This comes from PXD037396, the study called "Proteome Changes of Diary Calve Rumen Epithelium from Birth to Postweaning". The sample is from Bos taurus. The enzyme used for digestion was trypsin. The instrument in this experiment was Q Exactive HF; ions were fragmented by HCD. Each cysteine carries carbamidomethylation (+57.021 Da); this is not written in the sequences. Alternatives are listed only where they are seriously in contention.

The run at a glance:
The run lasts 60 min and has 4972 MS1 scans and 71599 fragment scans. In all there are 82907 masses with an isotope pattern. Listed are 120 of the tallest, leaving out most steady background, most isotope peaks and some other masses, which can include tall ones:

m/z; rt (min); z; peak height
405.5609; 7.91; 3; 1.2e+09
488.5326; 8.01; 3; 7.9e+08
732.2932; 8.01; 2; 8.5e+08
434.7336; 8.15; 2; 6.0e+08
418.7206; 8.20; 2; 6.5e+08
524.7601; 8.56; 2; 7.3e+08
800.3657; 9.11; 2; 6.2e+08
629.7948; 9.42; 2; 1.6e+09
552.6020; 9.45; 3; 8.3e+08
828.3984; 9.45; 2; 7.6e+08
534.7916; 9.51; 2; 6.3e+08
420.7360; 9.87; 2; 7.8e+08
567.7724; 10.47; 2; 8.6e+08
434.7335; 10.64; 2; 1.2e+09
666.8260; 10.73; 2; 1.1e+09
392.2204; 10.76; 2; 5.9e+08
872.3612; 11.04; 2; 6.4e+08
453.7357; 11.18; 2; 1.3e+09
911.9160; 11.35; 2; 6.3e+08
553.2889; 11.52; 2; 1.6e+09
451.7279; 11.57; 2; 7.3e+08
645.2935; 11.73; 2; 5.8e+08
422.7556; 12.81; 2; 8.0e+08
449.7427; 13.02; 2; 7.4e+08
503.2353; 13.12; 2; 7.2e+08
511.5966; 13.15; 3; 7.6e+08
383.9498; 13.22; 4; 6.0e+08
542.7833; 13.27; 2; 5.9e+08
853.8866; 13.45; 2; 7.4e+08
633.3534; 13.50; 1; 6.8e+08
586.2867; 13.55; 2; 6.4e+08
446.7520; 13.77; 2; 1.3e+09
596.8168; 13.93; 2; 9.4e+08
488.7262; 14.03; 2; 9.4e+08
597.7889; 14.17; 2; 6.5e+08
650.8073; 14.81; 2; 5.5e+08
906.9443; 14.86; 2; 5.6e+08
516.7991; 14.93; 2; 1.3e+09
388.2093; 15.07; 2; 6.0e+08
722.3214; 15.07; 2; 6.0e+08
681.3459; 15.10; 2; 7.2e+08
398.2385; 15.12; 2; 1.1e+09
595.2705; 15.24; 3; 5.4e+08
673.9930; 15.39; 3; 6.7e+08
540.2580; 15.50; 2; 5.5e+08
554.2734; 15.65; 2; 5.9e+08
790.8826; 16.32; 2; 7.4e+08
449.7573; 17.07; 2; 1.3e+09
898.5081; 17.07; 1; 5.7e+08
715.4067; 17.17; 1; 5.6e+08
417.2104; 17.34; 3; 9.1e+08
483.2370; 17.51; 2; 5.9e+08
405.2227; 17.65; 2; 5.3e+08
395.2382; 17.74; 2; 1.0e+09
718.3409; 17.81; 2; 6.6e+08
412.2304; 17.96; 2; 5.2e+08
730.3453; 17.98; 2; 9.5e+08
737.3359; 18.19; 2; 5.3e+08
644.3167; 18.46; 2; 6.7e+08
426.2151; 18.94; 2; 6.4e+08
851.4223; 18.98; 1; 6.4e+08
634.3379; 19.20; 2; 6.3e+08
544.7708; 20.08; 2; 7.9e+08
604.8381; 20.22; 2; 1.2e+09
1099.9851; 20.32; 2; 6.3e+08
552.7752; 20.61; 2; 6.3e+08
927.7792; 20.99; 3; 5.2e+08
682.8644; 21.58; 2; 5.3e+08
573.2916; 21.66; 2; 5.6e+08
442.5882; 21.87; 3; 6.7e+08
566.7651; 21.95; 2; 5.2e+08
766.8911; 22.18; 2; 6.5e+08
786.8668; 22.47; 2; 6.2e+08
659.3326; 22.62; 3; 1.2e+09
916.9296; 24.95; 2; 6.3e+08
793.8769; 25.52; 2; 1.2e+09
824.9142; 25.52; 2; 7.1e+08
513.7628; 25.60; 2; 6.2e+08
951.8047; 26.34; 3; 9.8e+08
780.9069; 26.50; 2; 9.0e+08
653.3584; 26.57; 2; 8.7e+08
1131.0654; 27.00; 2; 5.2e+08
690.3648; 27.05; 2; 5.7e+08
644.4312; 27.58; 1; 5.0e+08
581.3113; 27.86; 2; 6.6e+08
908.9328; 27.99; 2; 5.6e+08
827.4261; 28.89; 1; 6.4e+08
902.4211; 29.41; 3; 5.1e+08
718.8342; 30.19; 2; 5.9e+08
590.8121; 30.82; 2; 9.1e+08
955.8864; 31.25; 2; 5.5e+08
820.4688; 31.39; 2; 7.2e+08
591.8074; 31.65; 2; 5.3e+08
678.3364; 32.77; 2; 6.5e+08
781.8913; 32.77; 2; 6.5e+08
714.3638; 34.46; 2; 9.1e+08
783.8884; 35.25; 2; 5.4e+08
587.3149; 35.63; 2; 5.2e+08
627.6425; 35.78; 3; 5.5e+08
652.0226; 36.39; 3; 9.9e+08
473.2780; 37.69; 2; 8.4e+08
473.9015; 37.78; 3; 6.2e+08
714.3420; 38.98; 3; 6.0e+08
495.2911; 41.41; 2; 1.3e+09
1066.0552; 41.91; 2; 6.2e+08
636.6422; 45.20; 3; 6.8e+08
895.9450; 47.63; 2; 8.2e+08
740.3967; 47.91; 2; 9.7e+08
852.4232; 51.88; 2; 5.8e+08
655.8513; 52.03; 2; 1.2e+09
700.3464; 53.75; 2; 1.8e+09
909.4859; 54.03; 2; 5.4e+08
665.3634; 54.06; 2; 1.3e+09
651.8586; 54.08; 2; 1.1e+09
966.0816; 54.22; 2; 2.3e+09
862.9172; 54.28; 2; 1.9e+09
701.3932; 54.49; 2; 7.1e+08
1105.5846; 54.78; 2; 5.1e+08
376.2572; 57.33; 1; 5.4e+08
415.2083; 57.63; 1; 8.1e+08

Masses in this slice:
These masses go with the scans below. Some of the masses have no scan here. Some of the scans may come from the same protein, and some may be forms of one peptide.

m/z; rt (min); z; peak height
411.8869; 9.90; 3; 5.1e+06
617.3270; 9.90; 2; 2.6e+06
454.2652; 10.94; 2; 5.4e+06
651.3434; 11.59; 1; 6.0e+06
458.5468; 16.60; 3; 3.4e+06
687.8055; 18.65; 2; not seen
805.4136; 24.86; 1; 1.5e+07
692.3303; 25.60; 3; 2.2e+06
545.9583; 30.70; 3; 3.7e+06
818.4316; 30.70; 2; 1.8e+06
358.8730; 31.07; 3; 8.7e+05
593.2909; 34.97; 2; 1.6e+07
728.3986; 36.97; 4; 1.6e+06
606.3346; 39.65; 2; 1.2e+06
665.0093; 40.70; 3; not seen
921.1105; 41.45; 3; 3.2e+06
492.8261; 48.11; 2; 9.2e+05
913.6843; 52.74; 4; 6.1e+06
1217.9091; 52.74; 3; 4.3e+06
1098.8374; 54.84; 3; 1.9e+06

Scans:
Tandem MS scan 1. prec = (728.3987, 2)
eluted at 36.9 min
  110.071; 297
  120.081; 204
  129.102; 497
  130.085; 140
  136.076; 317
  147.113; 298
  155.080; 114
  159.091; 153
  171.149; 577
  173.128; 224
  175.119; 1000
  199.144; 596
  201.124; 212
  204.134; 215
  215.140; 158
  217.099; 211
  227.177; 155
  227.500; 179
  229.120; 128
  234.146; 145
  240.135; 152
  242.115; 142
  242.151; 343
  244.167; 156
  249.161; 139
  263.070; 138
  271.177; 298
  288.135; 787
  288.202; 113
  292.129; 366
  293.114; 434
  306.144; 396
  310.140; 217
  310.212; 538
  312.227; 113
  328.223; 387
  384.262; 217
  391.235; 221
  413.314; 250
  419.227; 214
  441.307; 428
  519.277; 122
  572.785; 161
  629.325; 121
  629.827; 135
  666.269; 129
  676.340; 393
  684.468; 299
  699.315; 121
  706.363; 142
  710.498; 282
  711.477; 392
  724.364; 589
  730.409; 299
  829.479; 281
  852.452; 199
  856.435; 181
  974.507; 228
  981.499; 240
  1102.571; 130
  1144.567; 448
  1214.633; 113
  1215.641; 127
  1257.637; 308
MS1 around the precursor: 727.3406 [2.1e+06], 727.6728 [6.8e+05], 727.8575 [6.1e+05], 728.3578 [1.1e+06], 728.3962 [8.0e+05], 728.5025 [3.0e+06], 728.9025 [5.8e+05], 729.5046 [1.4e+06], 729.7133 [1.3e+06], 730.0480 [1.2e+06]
Peptide: VVIYEKPFFEGK (confidence 99%)
Protein: Crystallin beta-gamma domain containing 1 (CRYBG1, A0A3Q1MCW7)
Peak assignments: 147.113 is y1+; 204.134 is y2+; 724.364 is y6+; 852.452 is y7+; 981.499 is y8+; 1144.567 is y9+; 572.785 is y9++; 1257.637 is y10+; 629.325 is y10++; 199.144 is b2+; 312.227 is b3+; 829.479 is b7+; 129.102 is y1-H2O+; 130.085 is y1-NH3+; 171.149 is a2+; 120.081 is immonium F; 136.076 is immonium Y; 629.827 is y10++ isotope

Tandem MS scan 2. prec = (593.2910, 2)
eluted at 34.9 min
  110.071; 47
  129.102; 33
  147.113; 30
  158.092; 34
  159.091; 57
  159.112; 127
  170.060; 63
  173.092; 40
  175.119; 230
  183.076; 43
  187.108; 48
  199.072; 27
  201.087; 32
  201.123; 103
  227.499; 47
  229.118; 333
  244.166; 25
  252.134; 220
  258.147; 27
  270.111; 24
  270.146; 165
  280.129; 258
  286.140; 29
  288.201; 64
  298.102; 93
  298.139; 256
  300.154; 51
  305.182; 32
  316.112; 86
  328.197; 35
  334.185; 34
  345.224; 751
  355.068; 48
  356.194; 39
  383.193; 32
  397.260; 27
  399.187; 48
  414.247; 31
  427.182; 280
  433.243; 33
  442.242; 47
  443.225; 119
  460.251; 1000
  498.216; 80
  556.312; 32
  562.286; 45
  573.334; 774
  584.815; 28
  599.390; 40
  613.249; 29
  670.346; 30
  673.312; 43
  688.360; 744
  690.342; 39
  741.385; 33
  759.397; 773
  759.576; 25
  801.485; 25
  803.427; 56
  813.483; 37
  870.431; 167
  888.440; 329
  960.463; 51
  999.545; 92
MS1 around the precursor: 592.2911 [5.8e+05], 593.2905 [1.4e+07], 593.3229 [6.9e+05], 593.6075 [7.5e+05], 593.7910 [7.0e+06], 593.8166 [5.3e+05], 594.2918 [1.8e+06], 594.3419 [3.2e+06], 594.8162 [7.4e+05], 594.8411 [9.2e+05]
Peptide: unidentified

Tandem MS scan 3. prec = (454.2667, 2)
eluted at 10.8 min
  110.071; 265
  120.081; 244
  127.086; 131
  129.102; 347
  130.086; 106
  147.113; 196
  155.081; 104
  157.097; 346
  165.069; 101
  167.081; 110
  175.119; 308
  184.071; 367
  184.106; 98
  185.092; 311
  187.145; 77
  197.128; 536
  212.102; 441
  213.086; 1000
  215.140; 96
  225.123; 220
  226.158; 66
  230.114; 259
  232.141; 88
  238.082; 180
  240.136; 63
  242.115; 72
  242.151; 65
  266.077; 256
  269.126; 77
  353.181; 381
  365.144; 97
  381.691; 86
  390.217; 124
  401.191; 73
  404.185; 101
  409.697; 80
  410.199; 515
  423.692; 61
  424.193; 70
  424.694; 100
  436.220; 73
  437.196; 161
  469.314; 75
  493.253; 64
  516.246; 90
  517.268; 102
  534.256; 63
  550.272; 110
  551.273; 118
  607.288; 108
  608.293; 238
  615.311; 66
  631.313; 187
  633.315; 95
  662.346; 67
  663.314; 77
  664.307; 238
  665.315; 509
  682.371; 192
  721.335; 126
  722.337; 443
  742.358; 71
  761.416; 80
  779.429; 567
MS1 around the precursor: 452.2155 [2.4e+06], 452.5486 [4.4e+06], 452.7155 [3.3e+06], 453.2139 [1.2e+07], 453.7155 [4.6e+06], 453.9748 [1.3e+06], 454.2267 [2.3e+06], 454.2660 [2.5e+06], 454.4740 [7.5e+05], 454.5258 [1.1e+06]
Peptide: KPTSFTVK (confidence 90%)
Protein: Cathelicidin-3 (CATHL3, P19661)
Peak assignments: 147.113 is y1+; 682.371 is y6+; 779.429 is y7+; 390.217 is y7++; 226.158 is b2+; 662.346 is b6+; 761.416 is b7+; 129.102 is y1-H2O+; 130.086 is y1-NH3+; 120.081 is immonium F

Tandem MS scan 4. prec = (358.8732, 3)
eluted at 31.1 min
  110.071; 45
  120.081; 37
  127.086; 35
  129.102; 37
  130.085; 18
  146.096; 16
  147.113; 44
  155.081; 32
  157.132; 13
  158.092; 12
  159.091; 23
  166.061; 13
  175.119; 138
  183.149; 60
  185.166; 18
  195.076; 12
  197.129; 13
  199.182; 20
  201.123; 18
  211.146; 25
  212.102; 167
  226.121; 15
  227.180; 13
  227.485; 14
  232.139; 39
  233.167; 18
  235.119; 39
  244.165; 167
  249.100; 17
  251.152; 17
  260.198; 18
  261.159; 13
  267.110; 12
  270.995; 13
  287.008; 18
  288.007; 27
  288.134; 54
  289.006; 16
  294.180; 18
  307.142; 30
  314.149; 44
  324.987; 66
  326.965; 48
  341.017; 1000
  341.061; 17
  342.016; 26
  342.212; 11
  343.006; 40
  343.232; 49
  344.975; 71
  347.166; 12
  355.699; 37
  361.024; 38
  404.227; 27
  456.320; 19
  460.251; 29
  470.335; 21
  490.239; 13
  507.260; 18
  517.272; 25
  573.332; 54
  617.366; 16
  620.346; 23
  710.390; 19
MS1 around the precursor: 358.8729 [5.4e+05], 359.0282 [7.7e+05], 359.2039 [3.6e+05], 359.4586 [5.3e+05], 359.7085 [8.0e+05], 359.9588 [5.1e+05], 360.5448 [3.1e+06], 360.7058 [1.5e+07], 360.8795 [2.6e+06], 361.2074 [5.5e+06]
Peptide: GPLPHLLDGR (confidence 99%)
Protein: Crystallin beta-gamma domain containing 1 (CRYBG1, A0A3Q1MCW7)
Peak assignments: 175.119 is y1+; 232.139 is y2+; 347.166 is y3+; 460.251 is y4+; 573.332 is y5+; 710.390 is y6+; 355.699 is y6++; 404.227 is y7++; 155.081 is b2+; 158.092 is y1-NH3+; 127.086 is a2+; 110.071 is immonium H

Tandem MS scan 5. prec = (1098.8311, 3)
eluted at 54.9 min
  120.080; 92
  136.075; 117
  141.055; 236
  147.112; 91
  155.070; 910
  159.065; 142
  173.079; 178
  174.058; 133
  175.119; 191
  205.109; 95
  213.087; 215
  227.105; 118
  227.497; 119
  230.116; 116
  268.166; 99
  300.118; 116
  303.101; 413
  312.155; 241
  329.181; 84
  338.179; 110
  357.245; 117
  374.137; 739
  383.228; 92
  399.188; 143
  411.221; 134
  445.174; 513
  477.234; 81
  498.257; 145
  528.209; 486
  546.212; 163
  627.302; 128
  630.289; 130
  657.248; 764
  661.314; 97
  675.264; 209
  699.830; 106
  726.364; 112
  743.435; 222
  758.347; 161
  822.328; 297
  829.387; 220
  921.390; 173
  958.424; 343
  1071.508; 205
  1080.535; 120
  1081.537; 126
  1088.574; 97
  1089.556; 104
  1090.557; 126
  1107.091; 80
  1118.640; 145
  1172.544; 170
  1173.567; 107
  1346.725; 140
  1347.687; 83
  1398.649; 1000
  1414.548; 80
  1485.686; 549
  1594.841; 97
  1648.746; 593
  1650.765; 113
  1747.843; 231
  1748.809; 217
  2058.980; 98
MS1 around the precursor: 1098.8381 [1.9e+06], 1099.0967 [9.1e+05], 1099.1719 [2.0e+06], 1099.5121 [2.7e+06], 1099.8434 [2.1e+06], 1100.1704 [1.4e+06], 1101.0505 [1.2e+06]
Peptide: [Acetyl]-MEAATEFVVESPDVVYSPETIEAQYEYR (confidence 99%)
Protein: Inositol-3-phosphate synthase 1 (ISYNA1, Q2NL29)
Peak assignments: 175.119 is y1+; 338.179 is y2+; 630.289 is y4+; 758.347 is y5+; 829.387 is y6+; 958.424 is y7+; 1071.508 is y8+; 1172.544 is y9+; 1398.649 is y11+; 699.830 is y11++; 1485.686 is y12+; 1648.746 is y13+; 2058.980 is y17+; 174.058 is b1+; 303.101 is b2+; 374.137 is b3+; 445.174 is b4+; 546.212 is b5+; 675.264 is b6+; 822.328 is b7+; 921.390 is b8+; 528.209 is b5-H2O+; 657.248 is b6-H2O+; 213.087 is internal PD; 227.105 is internal PE; 300.118 is internal SPD; 312.155 is internal PDV; 399.188 is internal SPDV; 411.221 is internal PDVV; 477.234 is internal TEFV; 661.314 is internal PDVVYS; 120.080 is immonium F; 136.075 is immonium Y

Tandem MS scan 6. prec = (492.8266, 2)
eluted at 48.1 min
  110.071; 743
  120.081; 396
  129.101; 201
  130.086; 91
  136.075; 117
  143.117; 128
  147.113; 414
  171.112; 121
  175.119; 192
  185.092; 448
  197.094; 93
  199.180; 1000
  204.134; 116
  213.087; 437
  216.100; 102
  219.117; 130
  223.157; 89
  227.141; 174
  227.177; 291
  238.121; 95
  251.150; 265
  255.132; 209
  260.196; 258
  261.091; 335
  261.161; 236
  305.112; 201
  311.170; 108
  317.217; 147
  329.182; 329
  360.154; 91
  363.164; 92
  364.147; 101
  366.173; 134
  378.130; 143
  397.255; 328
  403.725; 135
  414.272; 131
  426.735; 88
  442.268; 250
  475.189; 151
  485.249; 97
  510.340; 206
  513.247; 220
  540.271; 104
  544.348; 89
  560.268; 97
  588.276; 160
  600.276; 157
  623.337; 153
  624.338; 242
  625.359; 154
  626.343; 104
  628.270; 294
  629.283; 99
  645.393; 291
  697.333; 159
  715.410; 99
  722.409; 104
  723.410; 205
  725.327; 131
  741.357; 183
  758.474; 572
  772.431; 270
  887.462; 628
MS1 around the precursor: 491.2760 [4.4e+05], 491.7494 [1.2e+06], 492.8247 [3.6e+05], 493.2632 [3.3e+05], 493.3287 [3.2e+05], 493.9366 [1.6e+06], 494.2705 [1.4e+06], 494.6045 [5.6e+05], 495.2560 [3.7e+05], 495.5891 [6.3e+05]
Peptide: LIITNILGK (confidence 99%)
Protein: Secretoglobin family 1D member (SCGB1D, A0JNP2)
Peak assignments: 147.113 is y1+; 204.134 is y2+; 317.217 is y3+; 544.348 is y5+; 645.393 is y6+; 758.474 is y7+; 227.177 is b2+; 129.101 is y1-H2O+; 130.086 is y1-NH3+; 199.180 is a2+; 311.170 is internal ITN-H2O; 329.182 is internal ITN; 442.268 is internal IITN

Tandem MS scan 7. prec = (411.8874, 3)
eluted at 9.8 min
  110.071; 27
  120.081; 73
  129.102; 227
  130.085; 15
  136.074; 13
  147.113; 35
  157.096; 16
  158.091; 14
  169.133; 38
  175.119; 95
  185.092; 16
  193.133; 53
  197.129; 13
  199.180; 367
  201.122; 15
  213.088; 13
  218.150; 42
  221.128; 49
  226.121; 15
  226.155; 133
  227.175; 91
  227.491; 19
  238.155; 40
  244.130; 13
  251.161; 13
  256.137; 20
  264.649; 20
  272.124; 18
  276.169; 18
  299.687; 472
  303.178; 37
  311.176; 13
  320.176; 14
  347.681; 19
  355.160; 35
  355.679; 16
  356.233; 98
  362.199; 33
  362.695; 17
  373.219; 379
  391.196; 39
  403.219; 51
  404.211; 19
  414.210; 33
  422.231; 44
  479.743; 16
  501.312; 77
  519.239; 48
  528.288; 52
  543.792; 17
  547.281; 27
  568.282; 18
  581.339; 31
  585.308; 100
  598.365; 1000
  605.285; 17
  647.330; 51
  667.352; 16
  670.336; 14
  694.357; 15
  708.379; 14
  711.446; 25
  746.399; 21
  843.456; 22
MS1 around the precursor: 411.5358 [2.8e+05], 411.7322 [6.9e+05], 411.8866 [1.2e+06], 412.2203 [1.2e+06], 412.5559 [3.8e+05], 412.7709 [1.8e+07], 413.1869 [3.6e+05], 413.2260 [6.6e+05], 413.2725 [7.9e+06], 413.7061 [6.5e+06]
Peptide: FKDPVKDGEAK (confidence 90%)
Protein: V-type proton ATPase catalytic subunit A (ATP6V1A, P31404)
Peak assignments: 147.113 is y1+; 218.150 is y2+; 404.211 is y4+; 519.239 is y5+; 647.330 is y6+; 746.399 is y7+; 843.456 is y8+; 422.231 is y8++; 479.743 is y9++; 543.792 is y10++; 276.169 is b2+; 391.196 is b3+; 129.102 is y1-H2O+; 130.085 is y1-NH3+; 201.122 is y2-NH3+; 120.081 is immonium F

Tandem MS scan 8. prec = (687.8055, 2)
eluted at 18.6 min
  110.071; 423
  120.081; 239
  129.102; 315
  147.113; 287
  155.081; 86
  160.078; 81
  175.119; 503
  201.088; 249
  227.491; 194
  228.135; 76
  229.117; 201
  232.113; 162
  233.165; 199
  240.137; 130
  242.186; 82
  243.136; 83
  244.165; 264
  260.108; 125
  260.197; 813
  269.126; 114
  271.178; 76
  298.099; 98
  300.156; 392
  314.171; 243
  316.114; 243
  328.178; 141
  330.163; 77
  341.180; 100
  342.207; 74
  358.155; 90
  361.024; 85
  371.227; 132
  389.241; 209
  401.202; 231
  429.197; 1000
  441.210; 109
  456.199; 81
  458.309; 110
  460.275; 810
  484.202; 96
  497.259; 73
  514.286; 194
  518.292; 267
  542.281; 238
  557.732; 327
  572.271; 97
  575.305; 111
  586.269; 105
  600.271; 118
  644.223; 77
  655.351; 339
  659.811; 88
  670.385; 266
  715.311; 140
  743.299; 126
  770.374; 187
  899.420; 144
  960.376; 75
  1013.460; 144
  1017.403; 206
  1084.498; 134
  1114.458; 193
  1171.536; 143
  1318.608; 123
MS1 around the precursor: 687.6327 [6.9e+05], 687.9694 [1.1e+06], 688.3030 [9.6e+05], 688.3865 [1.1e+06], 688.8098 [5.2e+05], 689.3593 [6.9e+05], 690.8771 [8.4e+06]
Peptide: IFPGNMDNN[Deamidated]SHK (confidence 40%); else IFPGNMDN[Deamidated]NSHK (confidence 35%)
The site of the modification is ambiguous.
Protein: Lactadherin (MFGE8, Q95114), if the peptide is right
Peak assignments (first sequence): 147.113 is y1+; 600.271 is y5+; 715.311 is y6+; 358.155 is y6++; 960.376 is y8+; 1017.403 is y9+; 1114.458 is y10+; 557.732 is y10++; 129.102 is y1-H2O+; 233.165 is a2+; 110.071 is immonium H; 120.081 is immonium F

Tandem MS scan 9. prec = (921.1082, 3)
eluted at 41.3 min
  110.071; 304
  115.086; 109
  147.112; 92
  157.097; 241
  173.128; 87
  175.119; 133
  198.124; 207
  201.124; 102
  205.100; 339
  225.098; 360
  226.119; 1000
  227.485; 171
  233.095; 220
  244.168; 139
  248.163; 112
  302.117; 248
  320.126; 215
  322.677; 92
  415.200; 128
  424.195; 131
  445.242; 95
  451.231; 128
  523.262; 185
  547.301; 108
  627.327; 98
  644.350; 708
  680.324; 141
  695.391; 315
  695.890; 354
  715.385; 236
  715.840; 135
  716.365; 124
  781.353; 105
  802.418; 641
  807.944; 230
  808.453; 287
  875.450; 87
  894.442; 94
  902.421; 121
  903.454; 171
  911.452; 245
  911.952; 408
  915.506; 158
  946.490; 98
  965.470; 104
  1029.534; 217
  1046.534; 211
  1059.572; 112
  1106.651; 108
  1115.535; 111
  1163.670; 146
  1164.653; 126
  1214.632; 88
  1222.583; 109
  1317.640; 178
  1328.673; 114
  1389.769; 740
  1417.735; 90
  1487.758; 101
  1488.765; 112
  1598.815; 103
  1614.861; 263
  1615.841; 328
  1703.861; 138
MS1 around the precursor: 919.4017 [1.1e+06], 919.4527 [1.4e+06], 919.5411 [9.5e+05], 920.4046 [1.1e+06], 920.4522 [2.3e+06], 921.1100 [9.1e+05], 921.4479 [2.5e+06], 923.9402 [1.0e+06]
Peptide: TMSIVSYNHLGNNDGQNLSAPPQFR picked at isotope +1 (confidence 50%); else TMSIVSYNHLGNN[Deamidated]DGQNLSAPPQFR (confidence 20%); else TMSIVSYN[Deamidated]HLGNNDGQNLSAPPQFR (confidence 10%); else TMSIVSYNHLGN[Deamidated]NDGQNLSAPPQFR (confidence 10%)
Protein: Inositol-3-phosphate synthase 1 (ISYNA1, Q2NL29)
Peak assignments (first sequence): 175.119 is y1+; 547.301 is y4+; 644.350 is y5+; 322.677 is y5++; 715.385 is y6+; 802.418 is y7+; 915.506 is y8+; 1029.534 is y9+; 1214.632 is y11+; 233.095 is b2+; 320.126 is b3+; 1317.640 is b12+; 627.327 is y5-NH3+; 302.117 is b3-H2O+; 415.200 is b4-H2O+; 205.100 is a2+; 110.071 is immonium H

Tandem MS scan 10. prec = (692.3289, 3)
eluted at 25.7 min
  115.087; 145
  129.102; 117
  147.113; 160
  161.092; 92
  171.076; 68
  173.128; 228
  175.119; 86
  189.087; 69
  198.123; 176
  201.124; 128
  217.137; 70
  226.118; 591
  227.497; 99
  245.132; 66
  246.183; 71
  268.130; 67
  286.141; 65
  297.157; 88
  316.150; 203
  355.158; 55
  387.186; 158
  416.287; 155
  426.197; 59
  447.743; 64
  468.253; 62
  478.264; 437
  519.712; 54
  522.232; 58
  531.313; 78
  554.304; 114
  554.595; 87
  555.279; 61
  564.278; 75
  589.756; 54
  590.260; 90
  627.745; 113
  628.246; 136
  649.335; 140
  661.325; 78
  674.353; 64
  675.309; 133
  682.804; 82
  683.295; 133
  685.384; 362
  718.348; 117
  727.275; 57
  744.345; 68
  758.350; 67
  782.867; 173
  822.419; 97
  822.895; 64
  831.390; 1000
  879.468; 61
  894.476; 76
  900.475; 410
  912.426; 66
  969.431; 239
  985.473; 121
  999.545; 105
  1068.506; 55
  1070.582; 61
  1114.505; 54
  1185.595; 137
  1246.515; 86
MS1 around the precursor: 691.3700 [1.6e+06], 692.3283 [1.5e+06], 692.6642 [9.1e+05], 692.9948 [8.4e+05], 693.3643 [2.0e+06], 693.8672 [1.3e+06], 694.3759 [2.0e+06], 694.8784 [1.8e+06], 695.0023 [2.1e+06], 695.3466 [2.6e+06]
Peptide: TSPQPPEQCDFKEN[Deamidated]GLVK (confidence 90%)
Protein: Cathelicidin-3 (CATHL3, P19661)
Peak assignments: 147.113 is y1+; 246.183 is y2+; 416.287 is y4+; 531.313 is y5+; 782.867 is y13++; 831.390 is y14++; 189.087 is b2+; 286.141 is b3+; 129.102 is y1-H2O+; 822.895 is y14-NH3++; 171.076 is b2-H2O+; 268.130 is b3-H2O+; 161.092 is a2+; 355.158 is internal PEQ; 727.275 is internal PPEQCD

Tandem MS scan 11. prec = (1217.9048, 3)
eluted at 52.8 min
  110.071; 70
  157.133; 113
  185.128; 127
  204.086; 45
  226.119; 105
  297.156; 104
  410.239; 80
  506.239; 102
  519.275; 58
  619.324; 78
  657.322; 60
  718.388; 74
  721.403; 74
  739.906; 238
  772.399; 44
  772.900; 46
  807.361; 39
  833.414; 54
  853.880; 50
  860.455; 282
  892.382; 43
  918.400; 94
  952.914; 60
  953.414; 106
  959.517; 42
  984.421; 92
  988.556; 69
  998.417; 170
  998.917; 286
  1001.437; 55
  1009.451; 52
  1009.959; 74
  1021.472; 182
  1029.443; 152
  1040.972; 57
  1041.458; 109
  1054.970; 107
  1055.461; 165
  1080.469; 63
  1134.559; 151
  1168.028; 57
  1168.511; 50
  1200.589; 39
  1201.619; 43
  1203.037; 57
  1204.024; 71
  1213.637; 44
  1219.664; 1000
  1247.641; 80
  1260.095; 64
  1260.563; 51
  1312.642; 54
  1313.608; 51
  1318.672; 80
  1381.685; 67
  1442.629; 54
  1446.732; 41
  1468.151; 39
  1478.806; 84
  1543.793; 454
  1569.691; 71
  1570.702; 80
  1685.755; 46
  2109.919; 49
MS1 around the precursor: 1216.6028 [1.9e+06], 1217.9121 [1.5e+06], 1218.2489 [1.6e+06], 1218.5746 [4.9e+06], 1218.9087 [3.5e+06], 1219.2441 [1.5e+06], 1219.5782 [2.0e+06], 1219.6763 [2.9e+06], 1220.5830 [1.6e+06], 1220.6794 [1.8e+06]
Peptide: AIVDCGFEHPSEVQHECIPQAILGMDVLCQAK (confidence 99%)
Protein: Spliceosome RNA helicase DDX39B (DDX39B, Q3T147)
Peak assignments: 506.239 is y4+; 619.324 is y5+; 718.388 is y6+; 833.414 is y7+; 1021.472 is y9+; 1134.559 is y10+; 1247.641 is y11+; 1318.672 is y12+; 1446.732 is y13+; 1543.793 is y14+; 772.399 is y14++; 185.128 is b2+; 892.382 is b8+; 1029.443 is b9+; 1569.691 is b14+; 853.880 is b15++; 918.400 is b16++; 998.417 is b17++; 1054.970 is b18++; 1203.037 is b21++; 157.133 is a2+; 297.156 is internal PQA; 410.239 is internal IPQA; 110.071 is immonium H; 772.900 is y14++ isotope; 998.917 is b17++ isotope; 1570.702 is b14+ isotope

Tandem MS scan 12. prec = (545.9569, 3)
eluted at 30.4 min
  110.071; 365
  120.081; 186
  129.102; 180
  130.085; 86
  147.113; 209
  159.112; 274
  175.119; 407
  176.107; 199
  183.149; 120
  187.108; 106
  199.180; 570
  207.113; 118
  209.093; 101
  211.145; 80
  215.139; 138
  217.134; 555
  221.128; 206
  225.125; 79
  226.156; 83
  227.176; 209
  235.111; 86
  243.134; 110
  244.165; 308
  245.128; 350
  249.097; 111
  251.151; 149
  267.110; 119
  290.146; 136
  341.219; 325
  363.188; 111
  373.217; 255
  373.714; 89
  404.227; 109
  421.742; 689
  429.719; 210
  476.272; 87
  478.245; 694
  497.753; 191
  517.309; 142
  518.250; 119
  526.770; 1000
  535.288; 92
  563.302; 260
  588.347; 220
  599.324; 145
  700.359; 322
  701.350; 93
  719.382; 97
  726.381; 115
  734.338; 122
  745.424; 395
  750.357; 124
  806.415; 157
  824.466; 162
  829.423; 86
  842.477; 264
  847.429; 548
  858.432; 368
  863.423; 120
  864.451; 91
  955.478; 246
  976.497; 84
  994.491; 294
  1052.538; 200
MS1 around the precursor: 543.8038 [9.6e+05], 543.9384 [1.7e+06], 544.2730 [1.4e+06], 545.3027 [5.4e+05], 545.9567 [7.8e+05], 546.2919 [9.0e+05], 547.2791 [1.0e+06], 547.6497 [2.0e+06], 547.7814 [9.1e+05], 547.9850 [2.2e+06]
Peptide: LLELDPPPKDVEDR (confidence 99%)
Protein: Cathelicidin-3 (CATHL3, P19661)
Peak assignments: 175.119 is y1+; 290.146 is y2+; 518.250 is y4+; 858.432 is y7+; 429.719 is y7++; 955.478 is y8+; 478.245 is y8++; 1052.538 is y9+; 526.770 is y9++; 227.176 is b2+; 199.180 is a2+; 535.288 is internal PPPKD

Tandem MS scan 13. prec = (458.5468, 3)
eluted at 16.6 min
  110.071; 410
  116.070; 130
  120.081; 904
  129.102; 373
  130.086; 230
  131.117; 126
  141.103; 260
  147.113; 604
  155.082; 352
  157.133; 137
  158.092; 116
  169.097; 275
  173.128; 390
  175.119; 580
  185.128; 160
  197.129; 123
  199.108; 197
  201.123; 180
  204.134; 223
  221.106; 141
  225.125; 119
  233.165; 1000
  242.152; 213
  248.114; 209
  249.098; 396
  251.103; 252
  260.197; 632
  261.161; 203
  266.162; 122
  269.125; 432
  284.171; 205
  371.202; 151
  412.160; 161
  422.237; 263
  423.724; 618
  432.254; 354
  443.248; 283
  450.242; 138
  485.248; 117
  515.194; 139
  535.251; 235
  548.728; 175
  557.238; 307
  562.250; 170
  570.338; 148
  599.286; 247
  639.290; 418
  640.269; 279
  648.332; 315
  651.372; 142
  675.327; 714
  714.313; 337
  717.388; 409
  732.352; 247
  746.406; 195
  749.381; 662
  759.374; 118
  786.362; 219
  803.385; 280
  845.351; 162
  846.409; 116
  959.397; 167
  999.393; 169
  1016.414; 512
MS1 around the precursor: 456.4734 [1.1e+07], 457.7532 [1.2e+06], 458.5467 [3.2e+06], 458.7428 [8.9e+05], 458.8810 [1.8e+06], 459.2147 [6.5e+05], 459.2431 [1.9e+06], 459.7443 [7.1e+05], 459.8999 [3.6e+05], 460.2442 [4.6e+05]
Peptide: IFPGNMDNNSHK (confidence 99%)
Protein: Lactadherin (MFGE8, Q95114)
Peak assignments: 147.113 is y1+; 284.171 is y2+; 371.202 is y3+; 485.248 is y4+; 599.286 is y5+; 714.313 is y6+; 845.351 is y7+; 959.397 is y8+; 1016.414 is y9+; 557.238 is y10++; 261.161 is b2+; 129.102 is y1-H2O+; 130.086 is y1-NH3+; 266.162 is y2-H2O+; 999.393 is y9-NH3+; 548.728 is y10-NH3++; 233.165 is a2+; 269.125 is internal PGN; 110.071 is immonium H; 120.081 is immonium F

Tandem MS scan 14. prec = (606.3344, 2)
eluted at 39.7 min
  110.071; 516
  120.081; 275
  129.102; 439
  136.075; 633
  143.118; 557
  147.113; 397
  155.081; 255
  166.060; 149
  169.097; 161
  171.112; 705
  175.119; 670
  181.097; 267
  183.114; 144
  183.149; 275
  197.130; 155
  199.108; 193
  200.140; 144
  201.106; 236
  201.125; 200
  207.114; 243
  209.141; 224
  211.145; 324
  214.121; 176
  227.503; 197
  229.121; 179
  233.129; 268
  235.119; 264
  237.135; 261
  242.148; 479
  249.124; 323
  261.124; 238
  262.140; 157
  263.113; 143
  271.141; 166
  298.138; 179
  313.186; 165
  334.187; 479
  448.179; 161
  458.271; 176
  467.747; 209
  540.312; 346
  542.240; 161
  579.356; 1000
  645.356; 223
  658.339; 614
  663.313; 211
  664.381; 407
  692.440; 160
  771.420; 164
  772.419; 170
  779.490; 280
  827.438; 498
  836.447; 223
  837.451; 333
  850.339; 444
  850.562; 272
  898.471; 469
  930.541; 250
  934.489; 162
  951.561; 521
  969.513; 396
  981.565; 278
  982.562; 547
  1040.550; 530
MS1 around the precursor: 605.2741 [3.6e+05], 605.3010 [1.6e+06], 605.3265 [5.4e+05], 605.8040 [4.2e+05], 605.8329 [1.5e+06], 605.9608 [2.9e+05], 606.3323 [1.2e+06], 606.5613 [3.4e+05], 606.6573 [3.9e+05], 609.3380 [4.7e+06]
Peptide: AVAAAYTFLQR picked at isotope +1 (confidence 90%); else YPTASLPPLPR (confidence 5%)
The fragments do not clearly separate these candidates.
Protein: Endoplasmic reticulum protein SC65 (P3H4, F1MC10)
Peak assignments (first sequence): 175.119 is y1+; 664.381 is y5+; 827.438 is y6+; 898.471 is y7+; 969.513 is y8+; 1040.550 is y9+; 171.112 is b2+; 242.148 is b3+; 313.186 is b4+; 143.118 is a2+; 120.081 is immonium F; 136.075 is immonium Y

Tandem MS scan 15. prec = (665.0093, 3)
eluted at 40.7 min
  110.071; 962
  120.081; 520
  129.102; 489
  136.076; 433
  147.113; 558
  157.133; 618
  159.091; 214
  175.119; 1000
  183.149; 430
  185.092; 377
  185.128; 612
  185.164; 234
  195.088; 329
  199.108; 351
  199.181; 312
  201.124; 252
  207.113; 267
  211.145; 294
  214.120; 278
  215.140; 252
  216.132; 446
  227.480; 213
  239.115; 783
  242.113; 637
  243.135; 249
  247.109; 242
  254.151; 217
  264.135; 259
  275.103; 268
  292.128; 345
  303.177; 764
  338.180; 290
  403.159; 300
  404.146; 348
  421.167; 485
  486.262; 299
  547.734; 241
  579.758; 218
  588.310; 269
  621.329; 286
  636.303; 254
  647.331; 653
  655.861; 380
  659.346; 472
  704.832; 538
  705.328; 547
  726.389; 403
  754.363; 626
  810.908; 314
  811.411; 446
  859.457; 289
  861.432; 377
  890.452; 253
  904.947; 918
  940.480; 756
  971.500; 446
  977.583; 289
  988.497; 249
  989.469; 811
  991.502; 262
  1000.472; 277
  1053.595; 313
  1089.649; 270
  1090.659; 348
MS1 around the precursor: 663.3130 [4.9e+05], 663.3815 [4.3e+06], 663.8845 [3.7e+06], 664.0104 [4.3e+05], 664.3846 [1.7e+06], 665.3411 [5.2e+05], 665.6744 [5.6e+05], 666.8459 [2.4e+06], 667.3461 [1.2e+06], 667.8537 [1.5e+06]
Peptide: LASTLVHLGEYQAAVDGAR plus a sodium ion in place of a proton (+21.982 Da), site not determined (confidence 90%)
Protein: Clathrin heavy chain 1 (CLTC, P49951)
Peak assignments: 175.119 is y1+; 303.177 is y3+; 588.310 is y6+; 659.346 is y7+; 579.758 is y11++; 636.303 is y12++; 704.832 is y13++; 754.363 is y14++; 810.908 is y15++; 861.432 is y16++; 904.947 is y17++; 185.128 is b2+; 254.151 is b3-H2O+; 157.133 is a2+; 110.071 is immonium H; 136.076 is immonium Y; 705.328 is y13++ isotope; 811.411 is y15++ isotope

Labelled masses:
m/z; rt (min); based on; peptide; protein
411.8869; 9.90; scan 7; FKDPVKDGEAK; ATP6V1A
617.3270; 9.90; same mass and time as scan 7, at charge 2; FKDPVKDGEAK; ATP6V1A
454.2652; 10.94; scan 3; KPTSFTVK; CATHL3
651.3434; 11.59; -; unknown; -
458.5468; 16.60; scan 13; IFPGNMDNNSHK; MFGE8
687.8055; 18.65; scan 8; IFPGNMDNN[Deamidated]SHK (only a guess); MFGE8, if the peptide is right
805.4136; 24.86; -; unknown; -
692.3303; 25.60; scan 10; TSPQPPEQCDFKEN[Deamidated]GLVK; CATHL3
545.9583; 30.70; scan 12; LLELDPPPKDVEDR; CATHL3
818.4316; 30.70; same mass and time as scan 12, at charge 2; LLELDPPPKDVEDR; CATHL3
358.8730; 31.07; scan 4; GPLPHLLDGR; CRYBG1
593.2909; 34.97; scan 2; unknown; -
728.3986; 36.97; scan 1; VVIYEKPFFEGK; CRYBG1
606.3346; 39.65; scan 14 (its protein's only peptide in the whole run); AVAAAYTFLQR picked at isotope +1; P3H4 (rests on one peptide)
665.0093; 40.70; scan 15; LASTLVHLGEYQAAVDGAR with a sodium ion in place of a proton (+21.982 Da) (unlocalised); CLTC
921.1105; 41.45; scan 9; TMSIVSYNHLGNNDGQNLSAPPQFR picked at isotope +1 (modification uncertain); ISYNA1
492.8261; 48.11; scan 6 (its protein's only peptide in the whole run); LIITNILGK; SCGB1D (rests on one peptide)
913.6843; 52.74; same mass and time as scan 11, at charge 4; AIVDCGFEHPSEVQHECIPQAILGMDVLCQAK; DDX39B
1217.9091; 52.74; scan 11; AIVDCGFEHPSEVQHECIPQAILGMDVLCQAK; DDX39B
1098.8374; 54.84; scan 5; [Acetyl]-MEAATEFVVESPDVVYSPETIEAQYEYR; ISYNA1

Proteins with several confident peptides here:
- Scans 1 and 4: 2 peptides of Crystallin beta-gamma domain containing 1 (CRYBG1, A0A3Q1MCW7). These scans cover residues 586-595 and 1617-1628 of its 2118 residues.
- Scans 3, 10 and 12: 3 peptides of Cathelicidin-3 (CATHL3, P19661). These scans cover residues 57-70, 74-81 and 88-105 of its 190 residues.
- Scans 5 and 9: 2 peptides of Inositol-3-phosphate synthase 1 (ISYNA1, Q2NL29). These scans cover residues 1-28 and 326-350 of its 557 residues.